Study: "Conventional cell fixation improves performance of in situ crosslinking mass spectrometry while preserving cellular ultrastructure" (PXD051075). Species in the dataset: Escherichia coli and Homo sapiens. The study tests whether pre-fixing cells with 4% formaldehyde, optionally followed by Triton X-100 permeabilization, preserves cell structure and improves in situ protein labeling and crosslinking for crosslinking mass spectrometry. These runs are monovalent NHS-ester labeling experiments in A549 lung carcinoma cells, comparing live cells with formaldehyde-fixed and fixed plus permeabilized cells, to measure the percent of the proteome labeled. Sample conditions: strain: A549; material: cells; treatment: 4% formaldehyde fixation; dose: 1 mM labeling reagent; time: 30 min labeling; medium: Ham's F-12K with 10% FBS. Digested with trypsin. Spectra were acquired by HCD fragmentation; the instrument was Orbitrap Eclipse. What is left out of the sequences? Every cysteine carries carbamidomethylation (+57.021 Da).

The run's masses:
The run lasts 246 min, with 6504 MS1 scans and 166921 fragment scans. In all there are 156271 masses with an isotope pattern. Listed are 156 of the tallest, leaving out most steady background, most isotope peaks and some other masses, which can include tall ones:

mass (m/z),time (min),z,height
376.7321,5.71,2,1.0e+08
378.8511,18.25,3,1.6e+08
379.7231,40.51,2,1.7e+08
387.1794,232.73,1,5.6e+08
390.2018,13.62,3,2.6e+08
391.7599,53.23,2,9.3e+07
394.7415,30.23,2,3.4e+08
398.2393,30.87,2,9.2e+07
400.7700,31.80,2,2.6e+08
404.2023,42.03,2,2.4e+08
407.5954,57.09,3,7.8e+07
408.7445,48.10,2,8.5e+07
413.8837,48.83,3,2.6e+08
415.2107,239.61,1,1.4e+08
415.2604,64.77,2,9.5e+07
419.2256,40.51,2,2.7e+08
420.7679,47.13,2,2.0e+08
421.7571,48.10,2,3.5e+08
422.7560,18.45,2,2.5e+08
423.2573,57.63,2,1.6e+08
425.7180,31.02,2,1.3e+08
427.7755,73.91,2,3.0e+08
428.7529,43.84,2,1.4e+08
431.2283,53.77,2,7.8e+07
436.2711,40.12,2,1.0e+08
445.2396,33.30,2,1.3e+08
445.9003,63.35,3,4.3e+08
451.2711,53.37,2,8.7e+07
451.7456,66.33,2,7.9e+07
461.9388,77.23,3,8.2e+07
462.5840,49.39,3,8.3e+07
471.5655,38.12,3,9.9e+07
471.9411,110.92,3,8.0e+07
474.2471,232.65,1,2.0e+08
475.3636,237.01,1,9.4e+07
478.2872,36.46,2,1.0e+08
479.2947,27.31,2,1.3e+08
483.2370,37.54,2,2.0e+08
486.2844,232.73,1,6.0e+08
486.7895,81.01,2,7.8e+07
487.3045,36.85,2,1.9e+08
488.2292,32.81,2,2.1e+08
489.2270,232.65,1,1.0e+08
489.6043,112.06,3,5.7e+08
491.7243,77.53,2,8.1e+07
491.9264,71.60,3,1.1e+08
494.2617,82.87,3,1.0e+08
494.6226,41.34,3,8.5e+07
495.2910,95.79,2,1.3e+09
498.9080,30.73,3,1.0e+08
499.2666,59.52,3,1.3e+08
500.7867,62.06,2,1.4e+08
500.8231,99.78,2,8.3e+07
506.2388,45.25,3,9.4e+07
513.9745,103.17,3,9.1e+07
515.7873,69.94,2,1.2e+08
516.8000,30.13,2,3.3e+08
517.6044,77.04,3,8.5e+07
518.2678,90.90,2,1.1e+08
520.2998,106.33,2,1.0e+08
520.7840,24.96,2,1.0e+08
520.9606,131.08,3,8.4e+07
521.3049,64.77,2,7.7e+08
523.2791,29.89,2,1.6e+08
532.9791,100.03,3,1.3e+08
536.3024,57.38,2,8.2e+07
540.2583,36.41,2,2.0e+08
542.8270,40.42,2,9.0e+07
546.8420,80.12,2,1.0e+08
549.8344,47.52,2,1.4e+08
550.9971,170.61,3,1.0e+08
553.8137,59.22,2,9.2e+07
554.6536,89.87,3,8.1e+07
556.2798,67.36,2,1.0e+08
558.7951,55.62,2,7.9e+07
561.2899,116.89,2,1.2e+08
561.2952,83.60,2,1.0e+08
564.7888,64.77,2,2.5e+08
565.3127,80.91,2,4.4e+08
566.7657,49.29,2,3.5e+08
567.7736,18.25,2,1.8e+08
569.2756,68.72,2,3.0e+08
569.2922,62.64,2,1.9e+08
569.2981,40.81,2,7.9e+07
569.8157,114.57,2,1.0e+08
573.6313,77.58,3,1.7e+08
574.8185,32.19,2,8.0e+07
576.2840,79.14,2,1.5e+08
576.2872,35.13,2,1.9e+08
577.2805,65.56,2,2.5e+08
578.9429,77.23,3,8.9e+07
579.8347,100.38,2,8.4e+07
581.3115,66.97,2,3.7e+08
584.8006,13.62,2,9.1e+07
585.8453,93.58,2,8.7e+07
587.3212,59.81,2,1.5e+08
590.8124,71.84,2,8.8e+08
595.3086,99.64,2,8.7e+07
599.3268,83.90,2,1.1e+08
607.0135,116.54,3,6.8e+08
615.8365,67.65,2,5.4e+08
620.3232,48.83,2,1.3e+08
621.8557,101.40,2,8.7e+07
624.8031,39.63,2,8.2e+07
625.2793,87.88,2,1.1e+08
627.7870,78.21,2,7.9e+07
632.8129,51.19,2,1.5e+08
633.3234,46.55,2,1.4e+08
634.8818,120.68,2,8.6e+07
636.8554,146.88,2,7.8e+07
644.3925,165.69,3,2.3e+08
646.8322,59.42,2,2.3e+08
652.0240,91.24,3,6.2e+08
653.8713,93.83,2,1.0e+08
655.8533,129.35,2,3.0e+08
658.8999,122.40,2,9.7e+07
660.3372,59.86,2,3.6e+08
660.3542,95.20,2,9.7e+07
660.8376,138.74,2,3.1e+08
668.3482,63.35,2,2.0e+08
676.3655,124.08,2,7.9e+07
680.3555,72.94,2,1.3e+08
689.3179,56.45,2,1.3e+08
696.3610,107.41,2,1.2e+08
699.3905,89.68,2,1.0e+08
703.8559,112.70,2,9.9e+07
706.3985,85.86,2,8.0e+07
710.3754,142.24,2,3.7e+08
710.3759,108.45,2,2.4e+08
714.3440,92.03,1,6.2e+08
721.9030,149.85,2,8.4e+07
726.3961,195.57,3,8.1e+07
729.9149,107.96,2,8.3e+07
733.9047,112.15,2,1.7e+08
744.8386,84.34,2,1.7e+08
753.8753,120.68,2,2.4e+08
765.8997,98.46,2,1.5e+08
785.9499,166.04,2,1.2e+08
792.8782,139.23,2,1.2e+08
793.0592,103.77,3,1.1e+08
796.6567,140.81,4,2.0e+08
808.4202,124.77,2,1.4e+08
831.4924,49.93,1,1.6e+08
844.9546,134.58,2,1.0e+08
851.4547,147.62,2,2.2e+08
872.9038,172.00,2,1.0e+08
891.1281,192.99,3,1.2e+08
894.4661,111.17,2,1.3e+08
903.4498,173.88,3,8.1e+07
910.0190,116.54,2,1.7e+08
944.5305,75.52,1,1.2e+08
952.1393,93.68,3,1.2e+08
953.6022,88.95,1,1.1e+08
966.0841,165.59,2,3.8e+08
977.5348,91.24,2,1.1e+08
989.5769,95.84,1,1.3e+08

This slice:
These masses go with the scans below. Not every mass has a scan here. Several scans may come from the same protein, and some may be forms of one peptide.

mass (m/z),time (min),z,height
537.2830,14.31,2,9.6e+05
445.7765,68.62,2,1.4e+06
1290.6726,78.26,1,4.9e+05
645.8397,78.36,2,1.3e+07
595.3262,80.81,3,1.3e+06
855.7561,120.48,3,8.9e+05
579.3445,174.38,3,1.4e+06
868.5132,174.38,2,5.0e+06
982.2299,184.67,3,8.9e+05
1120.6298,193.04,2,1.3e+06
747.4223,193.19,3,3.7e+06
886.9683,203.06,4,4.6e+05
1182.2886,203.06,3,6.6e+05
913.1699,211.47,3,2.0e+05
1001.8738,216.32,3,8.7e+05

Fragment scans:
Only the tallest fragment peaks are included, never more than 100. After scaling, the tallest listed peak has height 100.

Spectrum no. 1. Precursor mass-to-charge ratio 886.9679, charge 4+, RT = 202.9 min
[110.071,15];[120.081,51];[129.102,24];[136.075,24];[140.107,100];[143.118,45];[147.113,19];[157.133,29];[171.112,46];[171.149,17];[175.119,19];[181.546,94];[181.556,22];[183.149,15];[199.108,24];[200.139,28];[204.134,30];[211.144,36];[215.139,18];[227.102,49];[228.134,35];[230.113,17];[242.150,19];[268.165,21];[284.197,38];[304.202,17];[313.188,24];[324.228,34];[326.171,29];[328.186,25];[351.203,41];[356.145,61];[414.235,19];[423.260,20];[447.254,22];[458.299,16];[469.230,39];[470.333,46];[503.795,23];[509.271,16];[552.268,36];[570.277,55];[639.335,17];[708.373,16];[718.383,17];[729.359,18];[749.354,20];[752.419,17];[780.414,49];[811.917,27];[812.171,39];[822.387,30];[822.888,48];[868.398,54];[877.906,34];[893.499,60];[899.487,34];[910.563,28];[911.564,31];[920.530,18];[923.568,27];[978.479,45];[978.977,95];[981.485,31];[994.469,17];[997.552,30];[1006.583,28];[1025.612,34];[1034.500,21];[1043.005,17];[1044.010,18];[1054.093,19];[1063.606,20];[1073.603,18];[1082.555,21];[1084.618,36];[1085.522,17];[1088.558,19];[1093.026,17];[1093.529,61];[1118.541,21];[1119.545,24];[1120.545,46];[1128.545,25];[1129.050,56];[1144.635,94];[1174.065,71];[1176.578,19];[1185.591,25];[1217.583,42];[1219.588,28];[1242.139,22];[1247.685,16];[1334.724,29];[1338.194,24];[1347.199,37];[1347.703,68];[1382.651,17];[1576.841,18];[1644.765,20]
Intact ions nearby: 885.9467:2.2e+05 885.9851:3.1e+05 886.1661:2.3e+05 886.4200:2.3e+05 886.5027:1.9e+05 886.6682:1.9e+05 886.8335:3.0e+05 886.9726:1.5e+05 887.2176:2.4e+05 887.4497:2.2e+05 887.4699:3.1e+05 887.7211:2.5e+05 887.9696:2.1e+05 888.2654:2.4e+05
Interpreted peaks: 147.113 (y1 +K) | 204.134 (y2 +G) | 351.203 (y3 +F) | 509.271 (y5 +SA) | 708.373 (y8 +AGA) | 868.398 (y9 +C) | 981.485 (y10 +I) | 1118.541 (y11 +H) | 1219.588 (y12 +T) | 1382.651 (y13 +Y) | 822.387 (y15 2+ +FN) | 978.479 (y17 2+ +K[+56.0262]Q) | 1093.026 (y19 2+ +TQ) | 1128.545 (y20 2+ +A) | 171.112 (b2 +GL) | 284.197 (b3 +L) | 639.335 (b6 +PEE) | 752.419 (b7 +L) | 1063.606 (b10 +TPL) | 129.102 (y1-H2O) | 877.906 (y16-NH3 2+) | 1119.545 (y20-H2O 2+) | 1176.578 (y21-NH3 2+) | 1338.194 (y24-NH3 2+) | 1073.603 (b19-NH3 2+) | 143.118 (a2) | 230.113 (internal-ASA) | 324.228 (internal-LLP) | 356.145 (internal-PEE) | 414.235 (internal-TQK[+56.0262]) | 469.230 (internal-LPEE) | 570.277 (internal-PEELT) | 110.071 (H immonium) | 120.081 (F immonium) | 136.075 (Y immonium) | 822.888 (y15 2+ 13C) | 978.977 (y17 2+ 13C) | 1129.050 (y20 2+ 13C)
What it could be:
* GLLPEELTPLILATQK[+56.0262]QFNYTHICAGASAFGK 0.90

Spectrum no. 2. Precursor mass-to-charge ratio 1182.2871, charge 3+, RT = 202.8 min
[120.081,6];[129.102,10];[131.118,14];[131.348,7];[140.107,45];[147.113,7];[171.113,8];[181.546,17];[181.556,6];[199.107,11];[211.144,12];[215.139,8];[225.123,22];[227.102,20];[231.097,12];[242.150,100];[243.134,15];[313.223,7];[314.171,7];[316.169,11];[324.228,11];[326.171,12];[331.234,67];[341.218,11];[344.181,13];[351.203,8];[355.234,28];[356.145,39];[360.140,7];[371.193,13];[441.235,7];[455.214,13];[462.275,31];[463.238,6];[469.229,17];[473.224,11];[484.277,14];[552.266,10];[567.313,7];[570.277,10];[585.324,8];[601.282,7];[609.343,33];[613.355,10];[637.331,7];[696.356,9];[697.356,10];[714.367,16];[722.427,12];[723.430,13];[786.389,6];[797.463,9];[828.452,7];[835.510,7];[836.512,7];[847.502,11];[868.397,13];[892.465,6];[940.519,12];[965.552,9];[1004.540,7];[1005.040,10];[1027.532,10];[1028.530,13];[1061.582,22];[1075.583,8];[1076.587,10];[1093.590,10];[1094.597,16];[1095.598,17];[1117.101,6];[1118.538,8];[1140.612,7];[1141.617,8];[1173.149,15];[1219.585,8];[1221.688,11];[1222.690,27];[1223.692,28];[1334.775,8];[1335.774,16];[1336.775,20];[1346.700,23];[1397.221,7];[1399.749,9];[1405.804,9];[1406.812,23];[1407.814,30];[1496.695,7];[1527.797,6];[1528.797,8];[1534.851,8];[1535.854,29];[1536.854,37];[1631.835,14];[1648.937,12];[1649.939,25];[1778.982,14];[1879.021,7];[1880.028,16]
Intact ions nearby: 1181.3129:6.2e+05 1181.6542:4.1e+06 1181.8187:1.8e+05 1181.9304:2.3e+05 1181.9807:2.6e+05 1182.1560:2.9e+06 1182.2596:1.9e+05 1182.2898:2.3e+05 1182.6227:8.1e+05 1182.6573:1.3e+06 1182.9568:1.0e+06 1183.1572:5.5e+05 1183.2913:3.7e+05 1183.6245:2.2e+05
Interpreted peaks: 147.113 (y1 +K) | 351.203 (y3 +FG) | 637.331 (y7) | 868.397 (y9 +CA) | 1118.538 (y11 +HI) | 1219.585 (y12 +T) | 1496.695 (y14 +NY) | 1346.700 (y24 2+) | 1397.221 (y25 2+ +T) | 171.113 (b2 +GL) | 129.102 (y1-H2O) | 120.081 (F immonium)
What it could be:
* GLLPEELTPLILATQK[+56.0262]QFNYTHICAGASAFGK 0.35

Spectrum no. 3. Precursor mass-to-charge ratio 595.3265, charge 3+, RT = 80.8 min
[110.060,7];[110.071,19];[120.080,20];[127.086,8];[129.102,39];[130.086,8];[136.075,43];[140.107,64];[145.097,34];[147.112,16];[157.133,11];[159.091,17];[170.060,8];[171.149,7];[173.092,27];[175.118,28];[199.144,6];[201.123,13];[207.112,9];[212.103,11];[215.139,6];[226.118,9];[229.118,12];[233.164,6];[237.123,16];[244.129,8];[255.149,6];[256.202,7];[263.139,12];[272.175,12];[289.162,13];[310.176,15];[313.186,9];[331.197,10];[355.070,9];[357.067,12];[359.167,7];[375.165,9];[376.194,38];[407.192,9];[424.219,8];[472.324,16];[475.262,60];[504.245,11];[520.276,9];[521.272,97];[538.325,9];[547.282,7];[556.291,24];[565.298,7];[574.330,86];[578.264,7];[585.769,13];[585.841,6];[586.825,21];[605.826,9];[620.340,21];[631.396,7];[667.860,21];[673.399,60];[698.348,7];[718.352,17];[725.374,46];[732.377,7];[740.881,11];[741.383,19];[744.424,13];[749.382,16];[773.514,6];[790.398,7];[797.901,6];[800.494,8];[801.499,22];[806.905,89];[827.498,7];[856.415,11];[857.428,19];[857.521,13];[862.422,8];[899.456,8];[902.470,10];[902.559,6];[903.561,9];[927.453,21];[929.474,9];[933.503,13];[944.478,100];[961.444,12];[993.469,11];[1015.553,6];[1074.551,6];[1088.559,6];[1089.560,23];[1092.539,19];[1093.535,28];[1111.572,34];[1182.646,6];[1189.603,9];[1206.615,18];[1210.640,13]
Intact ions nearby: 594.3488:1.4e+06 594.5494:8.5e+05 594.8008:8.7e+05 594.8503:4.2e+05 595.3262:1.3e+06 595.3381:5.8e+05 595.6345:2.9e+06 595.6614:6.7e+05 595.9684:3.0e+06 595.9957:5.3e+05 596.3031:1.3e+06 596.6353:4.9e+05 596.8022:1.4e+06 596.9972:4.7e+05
Interpreted peaks: 175.118 (y1 +R) | 289.162 (y3 +GG) | 376.194 (y4 +S) | 475.262 (y5 +V) | 574.330 (y6 +V) | 673.399 (y7 +V) | 857.521 (y8 +K[+56.0262]) | 359.167 (b3 +SDR) | 698.348 (b6 +PEL) | 856.415 (b8 +TG) | 927.453 (b9 +A) | 1111.572 (b10 +K[+56.0262]) | 556.291 (b10 2+) | 1210.640 (b11 +V) | 605.826 (b11 2+) | 547.282 (b10-H2O 2+) | 899.456 (a9) | 1182.646 (a11) | 226.118 (internal-VSG-H2O) | 244.129 (internal-VSG) | 313.186 (internal-GAK[+56.0262])
What it could be:
* SDRPELTGAK[+56.0262]VVVSGGR 0.90

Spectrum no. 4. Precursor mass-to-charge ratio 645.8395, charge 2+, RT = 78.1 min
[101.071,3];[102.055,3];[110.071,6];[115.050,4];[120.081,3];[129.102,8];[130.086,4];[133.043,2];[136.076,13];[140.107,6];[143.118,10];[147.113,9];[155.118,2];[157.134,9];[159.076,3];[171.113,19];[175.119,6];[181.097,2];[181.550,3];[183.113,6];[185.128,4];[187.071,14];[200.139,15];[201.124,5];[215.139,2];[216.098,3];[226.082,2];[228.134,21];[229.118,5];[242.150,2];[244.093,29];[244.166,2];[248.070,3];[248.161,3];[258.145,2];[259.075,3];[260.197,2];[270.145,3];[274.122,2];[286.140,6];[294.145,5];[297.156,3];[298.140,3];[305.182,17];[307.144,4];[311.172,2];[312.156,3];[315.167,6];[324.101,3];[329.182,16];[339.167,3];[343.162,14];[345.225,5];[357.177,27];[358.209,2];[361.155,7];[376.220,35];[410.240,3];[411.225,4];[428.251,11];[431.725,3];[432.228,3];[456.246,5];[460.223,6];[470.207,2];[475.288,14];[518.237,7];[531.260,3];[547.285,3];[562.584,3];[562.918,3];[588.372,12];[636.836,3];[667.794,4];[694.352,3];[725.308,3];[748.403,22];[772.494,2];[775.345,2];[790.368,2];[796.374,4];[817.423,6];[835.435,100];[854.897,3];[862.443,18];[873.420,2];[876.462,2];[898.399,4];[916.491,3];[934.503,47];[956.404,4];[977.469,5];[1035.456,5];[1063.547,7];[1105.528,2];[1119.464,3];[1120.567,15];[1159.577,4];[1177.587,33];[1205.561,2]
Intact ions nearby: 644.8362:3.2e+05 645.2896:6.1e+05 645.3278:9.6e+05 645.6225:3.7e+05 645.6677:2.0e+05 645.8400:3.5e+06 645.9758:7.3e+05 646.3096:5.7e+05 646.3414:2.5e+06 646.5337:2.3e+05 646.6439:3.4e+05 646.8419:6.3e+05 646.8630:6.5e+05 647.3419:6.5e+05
Interpreted peaks: 147.113 (y1 +K) | 248.161 (y2 +T) | 305.182 (y3 +G) | 376.220 (y4 +A) | 475.288 (y5 +V) | 588.372 (y6 +L) | 748.403 (y7 +C) | 835.435 (y8 +S) | 934.503 (y9 +V) | 1063.547 (y10 +E) | 1120.567 (y11 +G) | 1177.587 (y12 +G) | 171.113 (b2 +LG) | 228.134 (b3 +G) | 357.177 (b4 +E) | 456.246 (b5 +V) | 129.102 (y1-H2O) | 130.086 (y1-NH3) | 358.209 (y4-H2O) | 817.423 (y8-H2O) | 916.491 (y9-H2O) | 1159.577 (y12-H2O) | 339.167 (b4-H2O) | 143.118 (a2) | 200.139 (a3) | 329.182 (a4) | 428.251 (a5) | 636.836 (precursor-H2O 2+) | 115.050 (internal-GG) | 159.076 (internal-GT) | 187.071 (internal-GE) | 201.124 (internal-EV-CO) | 226.082 (internal-GGE-H2O) | 229.118 (internal-EV) | 244.093 (internal-GGE) | 248.070 (internal-SC) | 274.122 (internal-CL) | 286.140 (internal-GEV) | 361.155 (internal-SCL) | 460.223 (internal-VSCL) | 102.055 (E immonium) | 133.043 (C(cam) immonium)
What it could be:
* LGGEVSCLVAGTK 0.99
Further peaks fit a co-eluting peptide: NLDSTTVAVHGEEIYCK [z=3] - 307.144 (y2) | 343.162 (b3) | 470.207 (y3) | 898.399 (y7) | 1035.456 (y8) | 1205.561 (y10)

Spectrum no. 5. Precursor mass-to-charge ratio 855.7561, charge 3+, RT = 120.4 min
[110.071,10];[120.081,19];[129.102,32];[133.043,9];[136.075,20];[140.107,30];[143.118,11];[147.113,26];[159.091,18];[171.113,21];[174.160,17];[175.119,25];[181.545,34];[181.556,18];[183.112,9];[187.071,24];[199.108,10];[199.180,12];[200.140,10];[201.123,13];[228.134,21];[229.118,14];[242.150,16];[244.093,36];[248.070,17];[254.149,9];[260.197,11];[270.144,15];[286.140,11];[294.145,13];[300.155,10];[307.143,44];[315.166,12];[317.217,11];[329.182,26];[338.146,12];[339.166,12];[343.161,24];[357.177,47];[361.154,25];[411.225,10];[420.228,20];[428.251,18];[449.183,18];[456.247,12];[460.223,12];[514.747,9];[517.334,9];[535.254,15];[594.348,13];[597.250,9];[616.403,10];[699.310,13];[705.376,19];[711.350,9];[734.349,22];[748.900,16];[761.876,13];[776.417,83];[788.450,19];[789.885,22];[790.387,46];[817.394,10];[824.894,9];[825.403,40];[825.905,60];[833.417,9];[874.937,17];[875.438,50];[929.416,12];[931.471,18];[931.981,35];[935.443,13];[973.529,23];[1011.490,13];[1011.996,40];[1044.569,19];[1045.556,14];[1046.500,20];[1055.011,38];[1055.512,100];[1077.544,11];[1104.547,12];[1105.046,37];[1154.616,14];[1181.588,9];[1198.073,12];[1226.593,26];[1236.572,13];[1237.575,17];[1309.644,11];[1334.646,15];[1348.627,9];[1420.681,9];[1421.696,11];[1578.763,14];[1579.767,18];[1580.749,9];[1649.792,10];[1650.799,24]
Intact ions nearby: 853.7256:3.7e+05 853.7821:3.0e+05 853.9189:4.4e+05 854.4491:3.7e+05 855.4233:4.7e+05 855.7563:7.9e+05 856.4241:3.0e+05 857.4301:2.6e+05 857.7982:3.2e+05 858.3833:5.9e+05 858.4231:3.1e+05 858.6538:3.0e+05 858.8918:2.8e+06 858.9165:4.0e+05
Interpreted peaks: 147.113 (y1 +K) | 307.143 (y2 +C) | 420.228 (y3 +L) | 535.254 (y4 +D) | 734.349 (y6 +AQ) | 833.417 (y7 +V) | 1236.572 (y10 +CDK) | 1420.681 (y11 +K[+56.0262]) | 1578.763 (y13 +GT) | 789.885 (y13 2+) | 1649.792 (y14 +A) | 825.403 (y14 2+) | 874.937 (y15 2+ +V) | 931.471 (y16 2+ +L) | 1011.490 (y17 2+ +C) | 1055.011 (y18 2+ +S) | 1104.547 (y19 2+ +V) | 171.113 (b2 +LG) | 228.134 (b3 +G) | 357.177 (b4 +E) | 456.247 (b5 +V) | 129.102 (y1-H2O) | 1046.500 (y18-NH3 2+) | 339.166 (b4-H2O) | 143.118 (a2) | 200.140 (a3) | 329.182 (a4) | 428.251 (a5) | 244.093 (internal-GGE) | 286.140 (internal-GEV) | 343.161 (internal-GGEV) | 361.154 (internal-SCL) | 460.223 (internal-VSCL) | 133.043 (C(cam) immonium) | 790.387 (y13 2+ 13C) | 825.905 (y14 2+ 13C) | 875.438 (y15 2+ 13C) | 931.981 (y16 2+ 13C) | 1011.996 (y17 2+ 13C) | 1055.512 (y18 2+ 13C) | 1105.046 (y19 2+ 13C) | 1237.575 (y10 13C) | 1421.696 (y11 13C) | 1579.767 (y13 13C) | 1650.799 (y14 13C)
What it could be:
* LGGEVSCLVAGTK[+56.0262]CDKVAQDLCK with an M+1 precursor 0.85

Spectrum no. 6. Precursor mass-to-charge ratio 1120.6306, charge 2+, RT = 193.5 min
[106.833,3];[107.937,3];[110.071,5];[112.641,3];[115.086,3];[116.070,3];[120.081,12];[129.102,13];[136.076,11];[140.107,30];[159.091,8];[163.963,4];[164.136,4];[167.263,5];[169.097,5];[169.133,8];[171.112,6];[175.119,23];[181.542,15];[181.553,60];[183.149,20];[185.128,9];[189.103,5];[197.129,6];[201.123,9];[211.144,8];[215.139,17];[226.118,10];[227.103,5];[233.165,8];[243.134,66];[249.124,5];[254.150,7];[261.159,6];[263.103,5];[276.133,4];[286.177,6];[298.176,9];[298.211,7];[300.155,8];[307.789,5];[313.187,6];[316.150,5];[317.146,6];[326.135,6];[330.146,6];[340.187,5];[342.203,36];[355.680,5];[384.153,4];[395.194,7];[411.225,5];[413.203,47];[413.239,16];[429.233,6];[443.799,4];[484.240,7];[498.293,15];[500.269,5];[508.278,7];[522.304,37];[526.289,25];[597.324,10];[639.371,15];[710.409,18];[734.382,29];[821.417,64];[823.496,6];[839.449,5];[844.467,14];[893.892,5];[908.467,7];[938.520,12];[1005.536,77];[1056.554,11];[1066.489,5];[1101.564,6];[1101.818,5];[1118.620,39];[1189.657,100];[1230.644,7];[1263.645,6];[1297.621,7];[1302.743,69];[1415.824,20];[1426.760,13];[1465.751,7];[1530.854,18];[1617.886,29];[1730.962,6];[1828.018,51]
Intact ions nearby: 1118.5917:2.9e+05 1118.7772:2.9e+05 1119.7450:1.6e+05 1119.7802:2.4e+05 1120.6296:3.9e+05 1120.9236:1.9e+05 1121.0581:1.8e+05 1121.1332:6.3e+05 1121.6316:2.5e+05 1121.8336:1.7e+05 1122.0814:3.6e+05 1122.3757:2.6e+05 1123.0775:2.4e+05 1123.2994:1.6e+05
Interpreted peaks: 175.119 (y1 +R) | 522.304 (y4 +TFV) | 734.382 (y6 +PD) | 821.417 (y7 +S) | 1005.536 (y8 +K[+56.0262]) | 1118.620 (y9 +I) | 1189.657 (y10 +A) | 1302.743 (y11 +I) | 1415.824 (y12 +I) | 1530.854 (y13 +D) | 1617.886 (y14 +S) | 1730.962 (y15 +I) | 1828.018 (y16 +P) | 243.134 (b2 +LE) | 342.203 (b3 +V) | 413.239 (b4 +A) | 710.409 (b7 +PIS) | 938.520 (b9 +DI) | 215.139 (a2) | 169.097 (internal-AP) | 171.112 (internal-VA) | 183.149 (internal-PI-CO) | 185.128 (internal-IA) | 201.123 (internal-IS) | 211.144 (internal-PI) | 249.124 (internal-TF) | 298.176 (internal-PIS) | 298.211 (internal-IK[+56.0262]) | 300.155 (internal-EVA) | 316.150 (internal-ISD) | 413.203 (internal-PISD) | 429.233 (internal-ISDI) | 484.240 (internal-K[+56.0262]SPD) | 526.289 (internal-PISDI) | 639.371 (internal-PISDII) | 120.081 (F immonium)
What it could be:
* LEVAPISDIIAIK[+56.0262]SPDTFVR 0.90

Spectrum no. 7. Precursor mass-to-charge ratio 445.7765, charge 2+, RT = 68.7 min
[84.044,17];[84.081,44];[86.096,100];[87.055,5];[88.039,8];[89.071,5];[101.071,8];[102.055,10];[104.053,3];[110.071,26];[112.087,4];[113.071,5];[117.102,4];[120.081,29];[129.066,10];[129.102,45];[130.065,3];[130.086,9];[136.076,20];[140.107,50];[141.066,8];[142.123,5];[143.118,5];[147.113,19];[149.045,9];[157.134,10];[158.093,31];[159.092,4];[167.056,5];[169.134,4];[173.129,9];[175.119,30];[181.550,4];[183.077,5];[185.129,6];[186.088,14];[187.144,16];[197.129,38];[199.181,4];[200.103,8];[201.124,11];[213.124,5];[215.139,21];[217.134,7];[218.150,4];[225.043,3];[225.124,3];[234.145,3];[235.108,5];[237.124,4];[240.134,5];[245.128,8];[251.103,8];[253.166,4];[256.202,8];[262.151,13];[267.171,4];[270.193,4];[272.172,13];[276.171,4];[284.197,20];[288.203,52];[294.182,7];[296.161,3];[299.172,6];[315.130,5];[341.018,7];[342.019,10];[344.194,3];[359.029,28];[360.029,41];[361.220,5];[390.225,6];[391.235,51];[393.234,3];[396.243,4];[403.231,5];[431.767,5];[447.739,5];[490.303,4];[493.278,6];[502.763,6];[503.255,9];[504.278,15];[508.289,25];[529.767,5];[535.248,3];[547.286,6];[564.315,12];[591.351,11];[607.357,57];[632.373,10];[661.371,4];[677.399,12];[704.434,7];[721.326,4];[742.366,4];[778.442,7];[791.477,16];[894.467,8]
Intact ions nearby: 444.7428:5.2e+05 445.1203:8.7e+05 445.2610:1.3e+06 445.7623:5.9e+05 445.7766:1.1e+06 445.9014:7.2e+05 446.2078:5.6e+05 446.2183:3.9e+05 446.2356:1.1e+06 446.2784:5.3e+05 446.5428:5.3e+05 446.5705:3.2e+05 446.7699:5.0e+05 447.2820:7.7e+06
Interpreted peaks: 175.119 (y1 +R) | 361.220 (y3 +SV) | 508.289 (y4 +F) | 607.357 (y5 +V) | 791.477 (y6 +K[+56.0262]) | 396.243 (y6 2+) | 284.197 (b2 +VK[+56.0262]) | 158.093 (y1-NH3) | 344.194 (y3-NH3) | 267.171 (b2-NH3) | 256.202 (a2) | 112.087 (R-NH3 immonium) | 120.081 (F immonium)
What it could be:
* VK[+56.0262]VFSVR 0.90

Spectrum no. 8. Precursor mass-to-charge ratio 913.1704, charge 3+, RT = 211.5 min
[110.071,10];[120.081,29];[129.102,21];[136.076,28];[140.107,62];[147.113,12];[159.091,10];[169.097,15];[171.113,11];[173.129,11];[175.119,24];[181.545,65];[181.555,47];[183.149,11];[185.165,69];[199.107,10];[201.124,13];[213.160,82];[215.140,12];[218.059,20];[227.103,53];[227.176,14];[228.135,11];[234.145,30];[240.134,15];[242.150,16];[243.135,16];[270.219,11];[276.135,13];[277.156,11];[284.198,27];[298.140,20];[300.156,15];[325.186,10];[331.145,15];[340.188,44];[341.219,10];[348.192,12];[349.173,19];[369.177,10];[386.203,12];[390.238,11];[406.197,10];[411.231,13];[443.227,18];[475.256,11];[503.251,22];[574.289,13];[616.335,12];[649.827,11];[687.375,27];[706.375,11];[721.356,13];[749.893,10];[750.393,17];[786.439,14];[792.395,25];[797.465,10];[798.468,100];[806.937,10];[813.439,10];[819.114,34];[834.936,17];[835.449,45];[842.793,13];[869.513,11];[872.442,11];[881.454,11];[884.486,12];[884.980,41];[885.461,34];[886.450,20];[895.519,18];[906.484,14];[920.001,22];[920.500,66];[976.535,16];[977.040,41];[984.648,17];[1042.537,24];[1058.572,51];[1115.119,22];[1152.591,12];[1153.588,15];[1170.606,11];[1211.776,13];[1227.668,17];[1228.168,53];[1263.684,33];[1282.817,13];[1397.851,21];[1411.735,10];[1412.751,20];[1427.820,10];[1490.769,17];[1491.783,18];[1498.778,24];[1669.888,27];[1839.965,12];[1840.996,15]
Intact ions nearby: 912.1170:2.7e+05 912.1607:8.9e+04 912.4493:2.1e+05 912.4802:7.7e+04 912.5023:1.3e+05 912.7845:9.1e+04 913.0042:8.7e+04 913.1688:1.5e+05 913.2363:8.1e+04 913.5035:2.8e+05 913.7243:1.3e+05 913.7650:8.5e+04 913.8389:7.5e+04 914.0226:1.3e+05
Interpreted peaks: 147.113 (y1 +K) | 234.145 (y2 +S) | 349.173 (y3 +D) | 721.356 (y6 +GMK[+56.0262]) | 792.395 (y7 +A) | 1042.537 (y9 +HL) | 1170.606 (y10 +Q) | 1411.735 (y13 +GAI) | 706.375 (y13 2+) | 1498.778 (y14 +S) | 749.893 (y14 2+) | 834.936 (y16 2+ +GI) | 884.486 (y17 2+ +V) | 920.001 (y18 2+ +A) | 976.535 (y19 2+ +I) | 1227.668 (y23 2+) | 213.160 (b2 +IV) | 284.198 (b3 +A) | 786.439 (b7) | 129.102 (y1-H2O) | 1152.591 (y10-H2O) | 1153.588 (y10-NH3) | 185.165 (a2) | 228.135 (internal-AVG) | 242.150 (internal-GAI) | 298.140 (internal-APE) | 340.188 (internal-PEL) | 341.219 (internal-IAVG) | 348.192 (internal-YIA) | 390.238 (internal-LYI) | 406.197 (internal-ELY) | 503.251 (internal-PELY) | 616.335 (internal-PELYI) | 687.375 (internal-PELYIA) | 110.071 (H immonium) | 136.076 (Y immonium) | 750.393 (y14 2+ 13C)
What it could be:
* IVAPELYIAVGISGAIQHLAGMK[+56.0262]DSK 0.90

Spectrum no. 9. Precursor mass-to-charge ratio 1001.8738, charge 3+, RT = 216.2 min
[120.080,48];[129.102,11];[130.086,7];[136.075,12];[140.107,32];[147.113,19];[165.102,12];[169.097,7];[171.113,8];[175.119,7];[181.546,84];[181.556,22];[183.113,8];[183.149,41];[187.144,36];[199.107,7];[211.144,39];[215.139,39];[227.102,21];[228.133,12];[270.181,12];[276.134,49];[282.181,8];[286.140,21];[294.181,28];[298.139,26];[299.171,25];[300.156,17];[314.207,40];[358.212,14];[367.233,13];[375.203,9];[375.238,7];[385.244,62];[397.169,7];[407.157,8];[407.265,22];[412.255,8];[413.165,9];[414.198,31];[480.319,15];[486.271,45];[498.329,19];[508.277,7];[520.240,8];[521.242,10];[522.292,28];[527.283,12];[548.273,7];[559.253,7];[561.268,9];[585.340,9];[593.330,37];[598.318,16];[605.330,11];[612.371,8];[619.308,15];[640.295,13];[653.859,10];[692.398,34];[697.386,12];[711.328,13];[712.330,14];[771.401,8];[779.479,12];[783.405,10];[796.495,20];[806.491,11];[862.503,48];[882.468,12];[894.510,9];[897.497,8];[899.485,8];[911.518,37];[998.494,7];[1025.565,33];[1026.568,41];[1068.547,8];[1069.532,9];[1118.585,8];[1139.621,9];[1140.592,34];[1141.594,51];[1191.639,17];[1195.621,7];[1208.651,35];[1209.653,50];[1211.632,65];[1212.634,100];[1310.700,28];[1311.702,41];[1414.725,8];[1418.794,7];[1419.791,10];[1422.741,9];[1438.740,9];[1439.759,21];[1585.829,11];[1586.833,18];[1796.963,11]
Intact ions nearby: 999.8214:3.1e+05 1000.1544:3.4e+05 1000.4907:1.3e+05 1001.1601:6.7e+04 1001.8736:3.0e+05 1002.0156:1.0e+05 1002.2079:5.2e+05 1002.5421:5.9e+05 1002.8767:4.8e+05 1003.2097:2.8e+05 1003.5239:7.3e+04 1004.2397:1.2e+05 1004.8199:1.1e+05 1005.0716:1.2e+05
Interpreted peaks: 147.113 (y1 +K) | 294.181 (y2 +F) | 407.265 (y3 +L) | 522.292 (y4 +D) | 593.330 (y5 +A) | 692.398 (y6 +V) | 862.503 (y8 +GI) | 1025.565 (y9 +Y) | 1140.592 (y10 +D) | 1211.632 (y11 +A) | 1310.700 (y12 +V) | 1585.829 (y14 +FQ) | 215.139 (b2 +TI) | 314.207 (b3 +V) | 385.244 (b4 +A) | 498.329 (b5 +I) | 612.371 (b6 +N) | 796.495 (b7 +K[+56.0262]) | 911.518 (b8 +D) | 1208.651 (b11 +PEA) | 1418.794 (b13 +PI) | 129.102 (y1-H2O) | 130.086 (y1-NH3) | 367.233 (b4-H2O) | 480.319 (b5-H2O) | 187.144 (a2) | 270.181 (internal-GIV) | 282.181 (internal-API) | 286.140 (internal-VAD) | 298.139 (internal-PEA) | 299.171 (internal-AIN) | 300.156 (internal-ADL) | 358.212 (internal-PIF) | 375.203 (internal-FQV) | 407.157 (internal-ADYG) | 412.255 (internal-INK[+56.0262]) | 413.165 (internal-DPEA) | 414.198 (internal-NK[+56.0262]D) | 486.271 (internal-PIFQ) | 508.277 (internal-PEAPI) | 527.283 (internal-INK[+56.0262]D) | 585.340 (internal-PIFQV) | 120.080 (F immonium) | 136.075 (Y immonium) | 1026.568 (y9 13C) | 1209.653 (b11 13C) | 1311.702 (y12 13C) | 1419.791 (b13 13C) | 1586.833 (y14 13C)
What it could be:
* TIVAINK[+56.0262]DPEAPIFQVADYGIVADLFK 0.90

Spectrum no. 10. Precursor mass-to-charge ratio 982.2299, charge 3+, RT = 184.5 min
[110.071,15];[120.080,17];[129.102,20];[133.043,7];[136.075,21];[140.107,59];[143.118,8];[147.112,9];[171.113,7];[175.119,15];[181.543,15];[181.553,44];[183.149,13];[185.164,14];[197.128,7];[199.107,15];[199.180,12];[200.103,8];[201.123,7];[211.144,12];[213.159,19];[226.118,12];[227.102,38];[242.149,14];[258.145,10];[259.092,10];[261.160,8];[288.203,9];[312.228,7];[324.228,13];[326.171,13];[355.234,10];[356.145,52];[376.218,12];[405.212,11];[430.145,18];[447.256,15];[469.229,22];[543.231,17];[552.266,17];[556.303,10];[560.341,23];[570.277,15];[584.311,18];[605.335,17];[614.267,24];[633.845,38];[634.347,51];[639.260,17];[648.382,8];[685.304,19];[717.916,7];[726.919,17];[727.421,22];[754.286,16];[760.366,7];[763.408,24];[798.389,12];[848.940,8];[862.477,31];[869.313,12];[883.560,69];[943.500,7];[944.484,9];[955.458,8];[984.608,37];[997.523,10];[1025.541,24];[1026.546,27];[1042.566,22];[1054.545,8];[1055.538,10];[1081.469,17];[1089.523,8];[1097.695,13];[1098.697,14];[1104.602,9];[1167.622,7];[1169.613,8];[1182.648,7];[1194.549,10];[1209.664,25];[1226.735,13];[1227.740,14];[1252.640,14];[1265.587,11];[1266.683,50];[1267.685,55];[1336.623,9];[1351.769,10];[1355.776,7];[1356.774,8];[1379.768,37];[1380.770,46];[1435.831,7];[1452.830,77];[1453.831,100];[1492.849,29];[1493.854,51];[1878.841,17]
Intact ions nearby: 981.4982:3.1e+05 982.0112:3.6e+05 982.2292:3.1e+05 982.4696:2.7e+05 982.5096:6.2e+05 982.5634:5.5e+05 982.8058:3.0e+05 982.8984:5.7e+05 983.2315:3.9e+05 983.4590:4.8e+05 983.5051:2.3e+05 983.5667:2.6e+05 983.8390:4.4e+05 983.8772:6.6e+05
Interpreted peaks: 147.112 (y1 +K) | 376.218 (y3 +TQ) | 447.256 (y4 +A) | 560.341 (y5 +L) | 883.560 (y8 +PLI) | 984.608 (y9 +T) | 1097.695 (y10 +L) | 1226.735 (y11 +E) | 1355.776 (y12 +E) | 1452.830 (y13 +P) | 726.919 (y13 2+) | 213.159 (b2 +VL) | 312.228 (b3 +V) | 648.382 (b6 +AQH) | 763.408 (b7 +D) | 862.477 (b8 +V) | 1025.541 (b9 +Y) | 1209.664 (b10 +K[+56.0262]) | 605.335 (b10 2+) | 1266.683 (b11 +G) | 633.845 (b11 2+) | 1379.768 (b12 +L) | 1492.849 (b13 +L) | 129.102 (y1-H2O) | 258.145 (y2-NH3) | 717.916 (y13-H2O 2+) | 185.164 (a2) | 1351.769 (a12) | 324.228 (internal-LLP) | 355.234 (internal-K[+56.0262]GL) | 356.145 (internal-PEE) | 405.212 (internal-YK[+56.0262]G) | 469.229 (internal-LPEE) | 570.277 (internal-PEELT) | 110.071 (H immonium) | 136.075 (Y immonium) | 634.347 (b11 2+ 13C) | 727.421 (y13 2+ 13C) | 1026.546 (b9 13C) | 1098.697 (y10 13C) | 1227.740 (y11 13C) | 1267.685 (b11 13C) | 1356.774 (y12 13C) | 1380.770 (b12 13C) | 1453.831 (y13 13C) | 1493.854 (b13 13C)
What it could be:
* VLVAQHDVYK[+56.0262]GLLPEELTPLILATQK 0.90

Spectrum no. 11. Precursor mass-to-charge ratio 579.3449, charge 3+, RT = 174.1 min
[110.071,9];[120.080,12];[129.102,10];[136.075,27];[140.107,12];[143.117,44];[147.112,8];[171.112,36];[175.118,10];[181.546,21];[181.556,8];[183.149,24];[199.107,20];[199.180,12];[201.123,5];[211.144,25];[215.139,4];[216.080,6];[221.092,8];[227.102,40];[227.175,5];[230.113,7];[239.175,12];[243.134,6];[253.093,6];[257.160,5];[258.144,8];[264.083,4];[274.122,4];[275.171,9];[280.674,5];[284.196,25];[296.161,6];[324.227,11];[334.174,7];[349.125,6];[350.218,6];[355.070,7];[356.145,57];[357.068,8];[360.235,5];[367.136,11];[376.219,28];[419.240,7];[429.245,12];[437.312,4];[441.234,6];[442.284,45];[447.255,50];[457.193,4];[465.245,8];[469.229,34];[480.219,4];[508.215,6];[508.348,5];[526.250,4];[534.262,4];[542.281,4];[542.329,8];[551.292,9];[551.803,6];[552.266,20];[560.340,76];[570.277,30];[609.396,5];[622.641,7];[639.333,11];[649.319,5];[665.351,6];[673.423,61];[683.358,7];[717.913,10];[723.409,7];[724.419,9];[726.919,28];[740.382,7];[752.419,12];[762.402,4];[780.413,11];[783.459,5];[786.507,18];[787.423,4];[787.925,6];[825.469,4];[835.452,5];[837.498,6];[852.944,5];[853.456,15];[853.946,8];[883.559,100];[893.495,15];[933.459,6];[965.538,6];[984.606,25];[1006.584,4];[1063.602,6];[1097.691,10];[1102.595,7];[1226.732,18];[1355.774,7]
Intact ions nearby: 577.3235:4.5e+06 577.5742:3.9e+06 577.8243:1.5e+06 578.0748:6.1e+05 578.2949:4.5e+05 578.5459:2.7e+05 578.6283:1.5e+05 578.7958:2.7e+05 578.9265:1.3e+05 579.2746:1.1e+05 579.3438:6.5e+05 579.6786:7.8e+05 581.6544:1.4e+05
Relative to scan 10, this peptide measures about 1208.66 Da lighter. Recurring here: scan 10's y4, y5, y8, y9, y10, y11, y12 and y13 2+. Moved by the same mass: that scan's b12 to 171.112 (b2 here), b13 to 284.196 (b3 here).
Interpreted peaks: 147.112 (y1 +K) | 275.171 (y2 +Q) | 376.219 (y3 +T) | 447.255 (y4 +A) | 560.340 (y5 +L) | 280.674 (y5 2+) | 673.423 (y6 +I) | 786.507 (y7 +L) | 883.559 (y8 +P) | 442.284 (y8 2+) | 984.606 (y9 +T) | 1097.691 (y10 +L) | 1226.732 (y11 +E) | 1355.774 (y12 +E) | 726.919 (y13 2+ +P) | 783.459 (y14 2+ +L) | 171.112 (b2 +GL) | 284.196 (b3 +L) | 639.333 (b6 +PEE) | 752.419 (b7 +L) | 1063.602 (b10 +TPL) | 129.102 (y1-H2O) | 257.160 (y2-H2O) | 258.144 (y2-NH3) | 429.245 (y4-H2O) | 542.329 (y5-H2O) | 717.913 (y13-H2O 2+) | 835.452 (b8-H2O) | 143.117 (a2) | 724.419 (a7) | 183.149 (internal-LP-CO) | 199.107 (internal-TP) | 199.180 (internal-LL-CO) | 211.144 (internal-LP) | 215.139 (internal-LT) | 227.102 (internal-PE) | 227.175 (internal-LL) | 230.113 (internal-TQ) | 243.134 (internal-EL) | 324.227 (internal-LLP) | 356.145 (internal-PEE) | 437.312 (internal-PLIL) | 441.234 (internal-ELTP) | 469.229 (internal-LPEE) | 508.348 (internal-PLILA) | 570.277 (internal-PEELT) | 609.396 (internal-PLILAT)
What it could be:
* GLLPEELTPLILATQK 0.99
Further peaks fit a co-eluting peptide: YGIICMEDLIHEIYTVGKR [z=4] - 175.118 (y1) | 221.092 (b2) | 334.174 (b3) | 360.235 (y3) | 723.409 (y6) | 965.538 (y8) | 1102.595 (y9)

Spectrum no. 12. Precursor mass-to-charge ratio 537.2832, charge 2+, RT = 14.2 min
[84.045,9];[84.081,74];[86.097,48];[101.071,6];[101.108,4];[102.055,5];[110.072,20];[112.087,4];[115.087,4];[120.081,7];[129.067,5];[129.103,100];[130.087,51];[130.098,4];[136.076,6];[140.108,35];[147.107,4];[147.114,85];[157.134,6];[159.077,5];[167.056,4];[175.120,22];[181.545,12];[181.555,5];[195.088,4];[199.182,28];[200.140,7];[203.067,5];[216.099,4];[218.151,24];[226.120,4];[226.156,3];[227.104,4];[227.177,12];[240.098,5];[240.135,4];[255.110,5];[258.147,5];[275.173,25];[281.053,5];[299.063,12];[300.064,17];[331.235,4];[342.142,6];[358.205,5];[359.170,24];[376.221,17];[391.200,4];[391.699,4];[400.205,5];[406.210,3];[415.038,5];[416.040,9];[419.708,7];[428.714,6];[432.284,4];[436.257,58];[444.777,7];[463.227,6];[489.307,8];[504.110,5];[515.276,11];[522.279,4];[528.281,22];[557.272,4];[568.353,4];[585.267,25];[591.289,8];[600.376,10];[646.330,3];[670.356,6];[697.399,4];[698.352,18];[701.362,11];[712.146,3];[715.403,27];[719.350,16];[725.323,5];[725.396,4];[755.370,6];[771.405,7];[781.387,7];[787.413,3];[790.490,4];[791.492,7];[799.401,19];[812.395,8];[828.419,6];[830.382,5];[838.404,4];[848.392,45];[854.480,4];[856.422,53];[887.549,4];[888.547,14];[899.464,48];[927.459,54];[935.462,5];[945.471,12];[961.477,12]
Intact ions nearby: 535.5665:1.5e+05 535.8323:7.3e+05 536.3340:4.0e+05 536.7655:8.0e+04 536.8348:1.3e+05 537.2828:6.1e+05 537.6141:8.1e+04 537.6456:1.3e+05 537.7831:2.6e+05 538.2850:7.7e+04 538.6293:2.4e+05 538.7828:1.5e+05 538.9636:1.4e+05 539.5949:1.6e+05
Compared with scan 3, the neutral mass is about 710.41 Da lighter. The peaks in common include that scan's b3, b6, b8 and b9. Moved by the same mass: scan 3's y8 to 147.114 (y1 here).
Interpreted peaks: 147.114 (y1 +K) | 218.151 (y2 +A) | 275.173 (y3 +G) | 376.221 (y4 +T) | 489.307 (y5 +L) | 715.403 (y7 +PE) | 358.205 (y7 2+) | 436.257 (y8 2+ +R) | 203.067 (b2 +SD) | 359.170 (b3 +R) | 585.267 (b5 +PE) | 698.352 (b6 +L) | 799.401 (b7 +T) | 400.205 (b7 2+) | 856.422 (b8 +G) | 428.714 (b8 2+) | 927.459 (b9 +A) | 129.103 (y1-H2O) | 130.087 (y1-NH3) | 200.140 (y2-H2O) | 258.147 (y3-NH3) | 697.399 (y7-H2O) | 854.480 (y8-NH3) | 342.142 (b3-NH3) | 781.387 (b7-H2O) | 391.200 (b7-H2O 2+) | 838.404 (b8-H2O) | 419.708 (b8-H2O 2+) | 557.272 (a5) | 670.356 (a6) | 771.405 (a7) | 899.464 (a9) | 528.281 (precursor-H2O 2+) | 101.071 (internal-GA-CO) | 129.067 (internal-GA) | 159.077 (internal-TG) | 227.104 (internal-PE) | 84.045 (E-H2O immonium) | 84.081 (K-NH3 immonium) | 86.097 (L/I immonium) | 101.108 (K immonium) | 102.055 (E immonium) | 112.087 (R-NH3 immonium)
What it could be:
* SDRPELTGAK 0.99

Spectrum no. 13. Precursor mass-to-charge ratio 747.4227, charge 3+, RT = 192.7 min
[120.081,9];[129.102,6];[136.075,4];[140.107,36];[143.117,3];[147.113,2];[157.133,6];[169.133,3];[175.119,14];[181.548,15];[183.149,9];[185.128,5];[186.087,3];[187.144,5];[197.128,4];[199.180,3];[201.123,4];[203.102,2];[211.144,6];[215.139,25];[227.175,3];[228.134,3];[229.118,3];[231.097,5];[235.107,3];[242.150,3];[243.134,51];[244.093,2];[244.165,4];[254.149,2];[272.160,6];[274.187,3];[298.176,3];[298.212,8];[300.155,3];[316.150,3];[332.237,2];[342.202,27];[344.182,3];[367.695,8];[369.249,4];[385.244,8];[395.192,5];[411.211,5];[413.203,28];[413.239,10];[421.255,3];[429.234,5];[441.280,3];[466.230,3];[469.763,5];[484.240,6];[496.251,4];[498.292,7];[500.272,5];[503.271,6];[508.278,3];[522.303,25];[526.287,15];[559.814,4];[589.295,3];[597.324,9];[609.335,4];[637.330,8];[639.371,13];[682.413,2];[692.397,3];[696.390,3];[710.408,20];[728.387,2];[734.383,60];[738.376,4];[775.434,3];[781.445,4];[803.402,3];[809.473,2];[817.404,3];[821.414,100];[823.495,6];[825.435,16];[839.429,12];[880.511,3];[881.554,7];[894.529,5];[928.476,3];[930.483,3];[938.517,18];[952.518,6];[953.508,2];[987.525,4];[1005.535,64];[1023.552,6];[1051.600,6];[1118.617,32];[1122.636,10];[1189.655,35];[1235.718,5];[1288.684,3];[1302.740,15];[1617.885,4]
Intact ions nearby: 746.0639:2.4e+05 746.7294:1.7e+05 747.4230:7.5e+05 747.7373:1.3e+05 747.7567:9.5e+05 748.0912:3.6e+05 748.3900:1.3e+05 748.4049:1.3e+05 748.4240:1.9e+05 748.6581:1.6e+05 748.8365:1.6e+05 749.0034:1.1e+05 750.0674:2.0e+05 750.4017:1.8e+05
Same neutral mass as scan 6, at another charge. The peaks in common include that scan's y4, y6, y7, y8, y9, y10, y11 and y14.
Interpreted peaks: 175.119 (y1 +R) | 274.187 (y2 +V) | 421.255 (y3 +F) | 522.303 (y4 +T) | 637.330 (y5 +D) | 734.383 (y6 +P) | 367.695 (y6 2+) | 821.414 (y7 +S) | 411.211 (y7 2+) | 1005.535 (y8 +K[+56.0262]) | 503.271 (y8 2+) | 1118.617 (y9 +I) | 559.814 (y9 2+) | 1189.655 (y10 +A) | 1302.740 (y11 +I) | 1617.885 (y14 +SDI) | 243.134 (b2 +LE) | 342.202 (b3 +V) | 413.239 (b4 +A) | 710.408 (b7 +PIS) | 825.435 (b8 +D) | 938.517 (b9 +I) | 1051.600 (b10 +I) | 1122.636 (b11 +A) | 1235.718 (b12 +I) | 803.402 (y7-H2O) | 987.525 (y8-H2O) | 692.397 (b7-H2O) | 215.139 (a2) | 385.244 (a4) | 682.413 (a7) | 157.133 (internal-IA-CO) | 183.149 (internal-PI-CO) | 185.128 (internal-IA) | 199.180 (internal-II-CO) | 201.123 (internal-IS) | 211.144 (internal-PI) | 227.175 (internal-II) | 229.118 (internal-EV) | 244.165 (internal-K[+56.0262]S-CO) | 254.149 (internal-K[+56.0262]S-H2O) | 272.160 (internal-K[+56.0262]S) | 298.176 (internal-PIS) | 298.212 (internal-IK[+56.0262]) | 300.155 (internal-EVA) | 316.150 (internal-ISD) | 369.249 (internal-AIK[+56.0262]) | 413.203 (internal-PISD) | 429.234 (internal-ISDI) | 484.240 (internal-K[+56.0262]SPD) | 526.287 (internal-PISDI) | 639.371 (internal-PISDII) | 120.081 (F immonium)
What it could be:
* LEVAPISDIIAIK[+56.0262]SPDTFVR 0.90

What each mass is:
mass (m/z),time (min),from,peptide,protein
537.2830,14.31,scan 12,SDRPELTGAK,ETFA
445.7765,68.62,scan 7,VK[+56.0262]VFSVR,ETFA
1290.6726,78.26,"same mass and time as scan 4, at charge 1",LGGEVSCLVAGTK,ETFA
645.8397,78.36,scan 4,LGGEVSCLVAGTK,ETFA
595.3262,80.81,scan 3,SDRPELTGAK[+56.0262]VVVSGGR,ETFA
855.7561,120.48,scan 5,LGGEVSCLVAGTK[+56.0262]CDKVAQDLCK with an M+1 precursor,ETFA
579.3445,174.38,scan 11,GLLPEELTPLILATQK,ETFA
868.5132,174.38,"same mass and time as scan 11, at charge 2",GLLPEELTPLILATQK,ETFA
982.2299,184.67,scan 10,VLVAQHDVYK[+56.0262]GLLPEELTPLILATQK,ETFA
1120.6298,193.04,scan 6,LEVAPISDIIAIK[+56.0262]SPDTFVR,ETFA
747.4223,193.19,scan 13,LEVAPISDIIAIK[+56.0262]SPDTFVR,ETFA
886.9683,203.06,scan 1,GLLPEELTPLILATQK[+56.0262]QFNYTHICAGASAFGK,ETFA
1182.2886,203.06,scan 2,GLLPEELTPLILATQK[+56.0262]QFNYTHICAGASAFGK (only a guess),"ETFA, if the peptide is right"
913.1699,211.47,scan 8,IVAPELYIAVGISGAIQHLAGMK[+56.0262]DSK,ETFA
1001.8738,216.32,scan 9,TIVAINK[+56.0262]DPEAPIFQVADYGIVADLFK,ETFA

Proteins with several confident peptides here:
- Scans 1, 3, 4, 5, 6, 7, 8, 9, 10, 11, 12 and 13: 11 peptides of Electron transfer flavoprotein subunit alpha, mitochondrial (ETFA, P13804). These scans cover residues 47-69, 76-117, 127-146, 163-169, 207-223 and 269-321 of its 333 residues. Scan 2 may belong here too.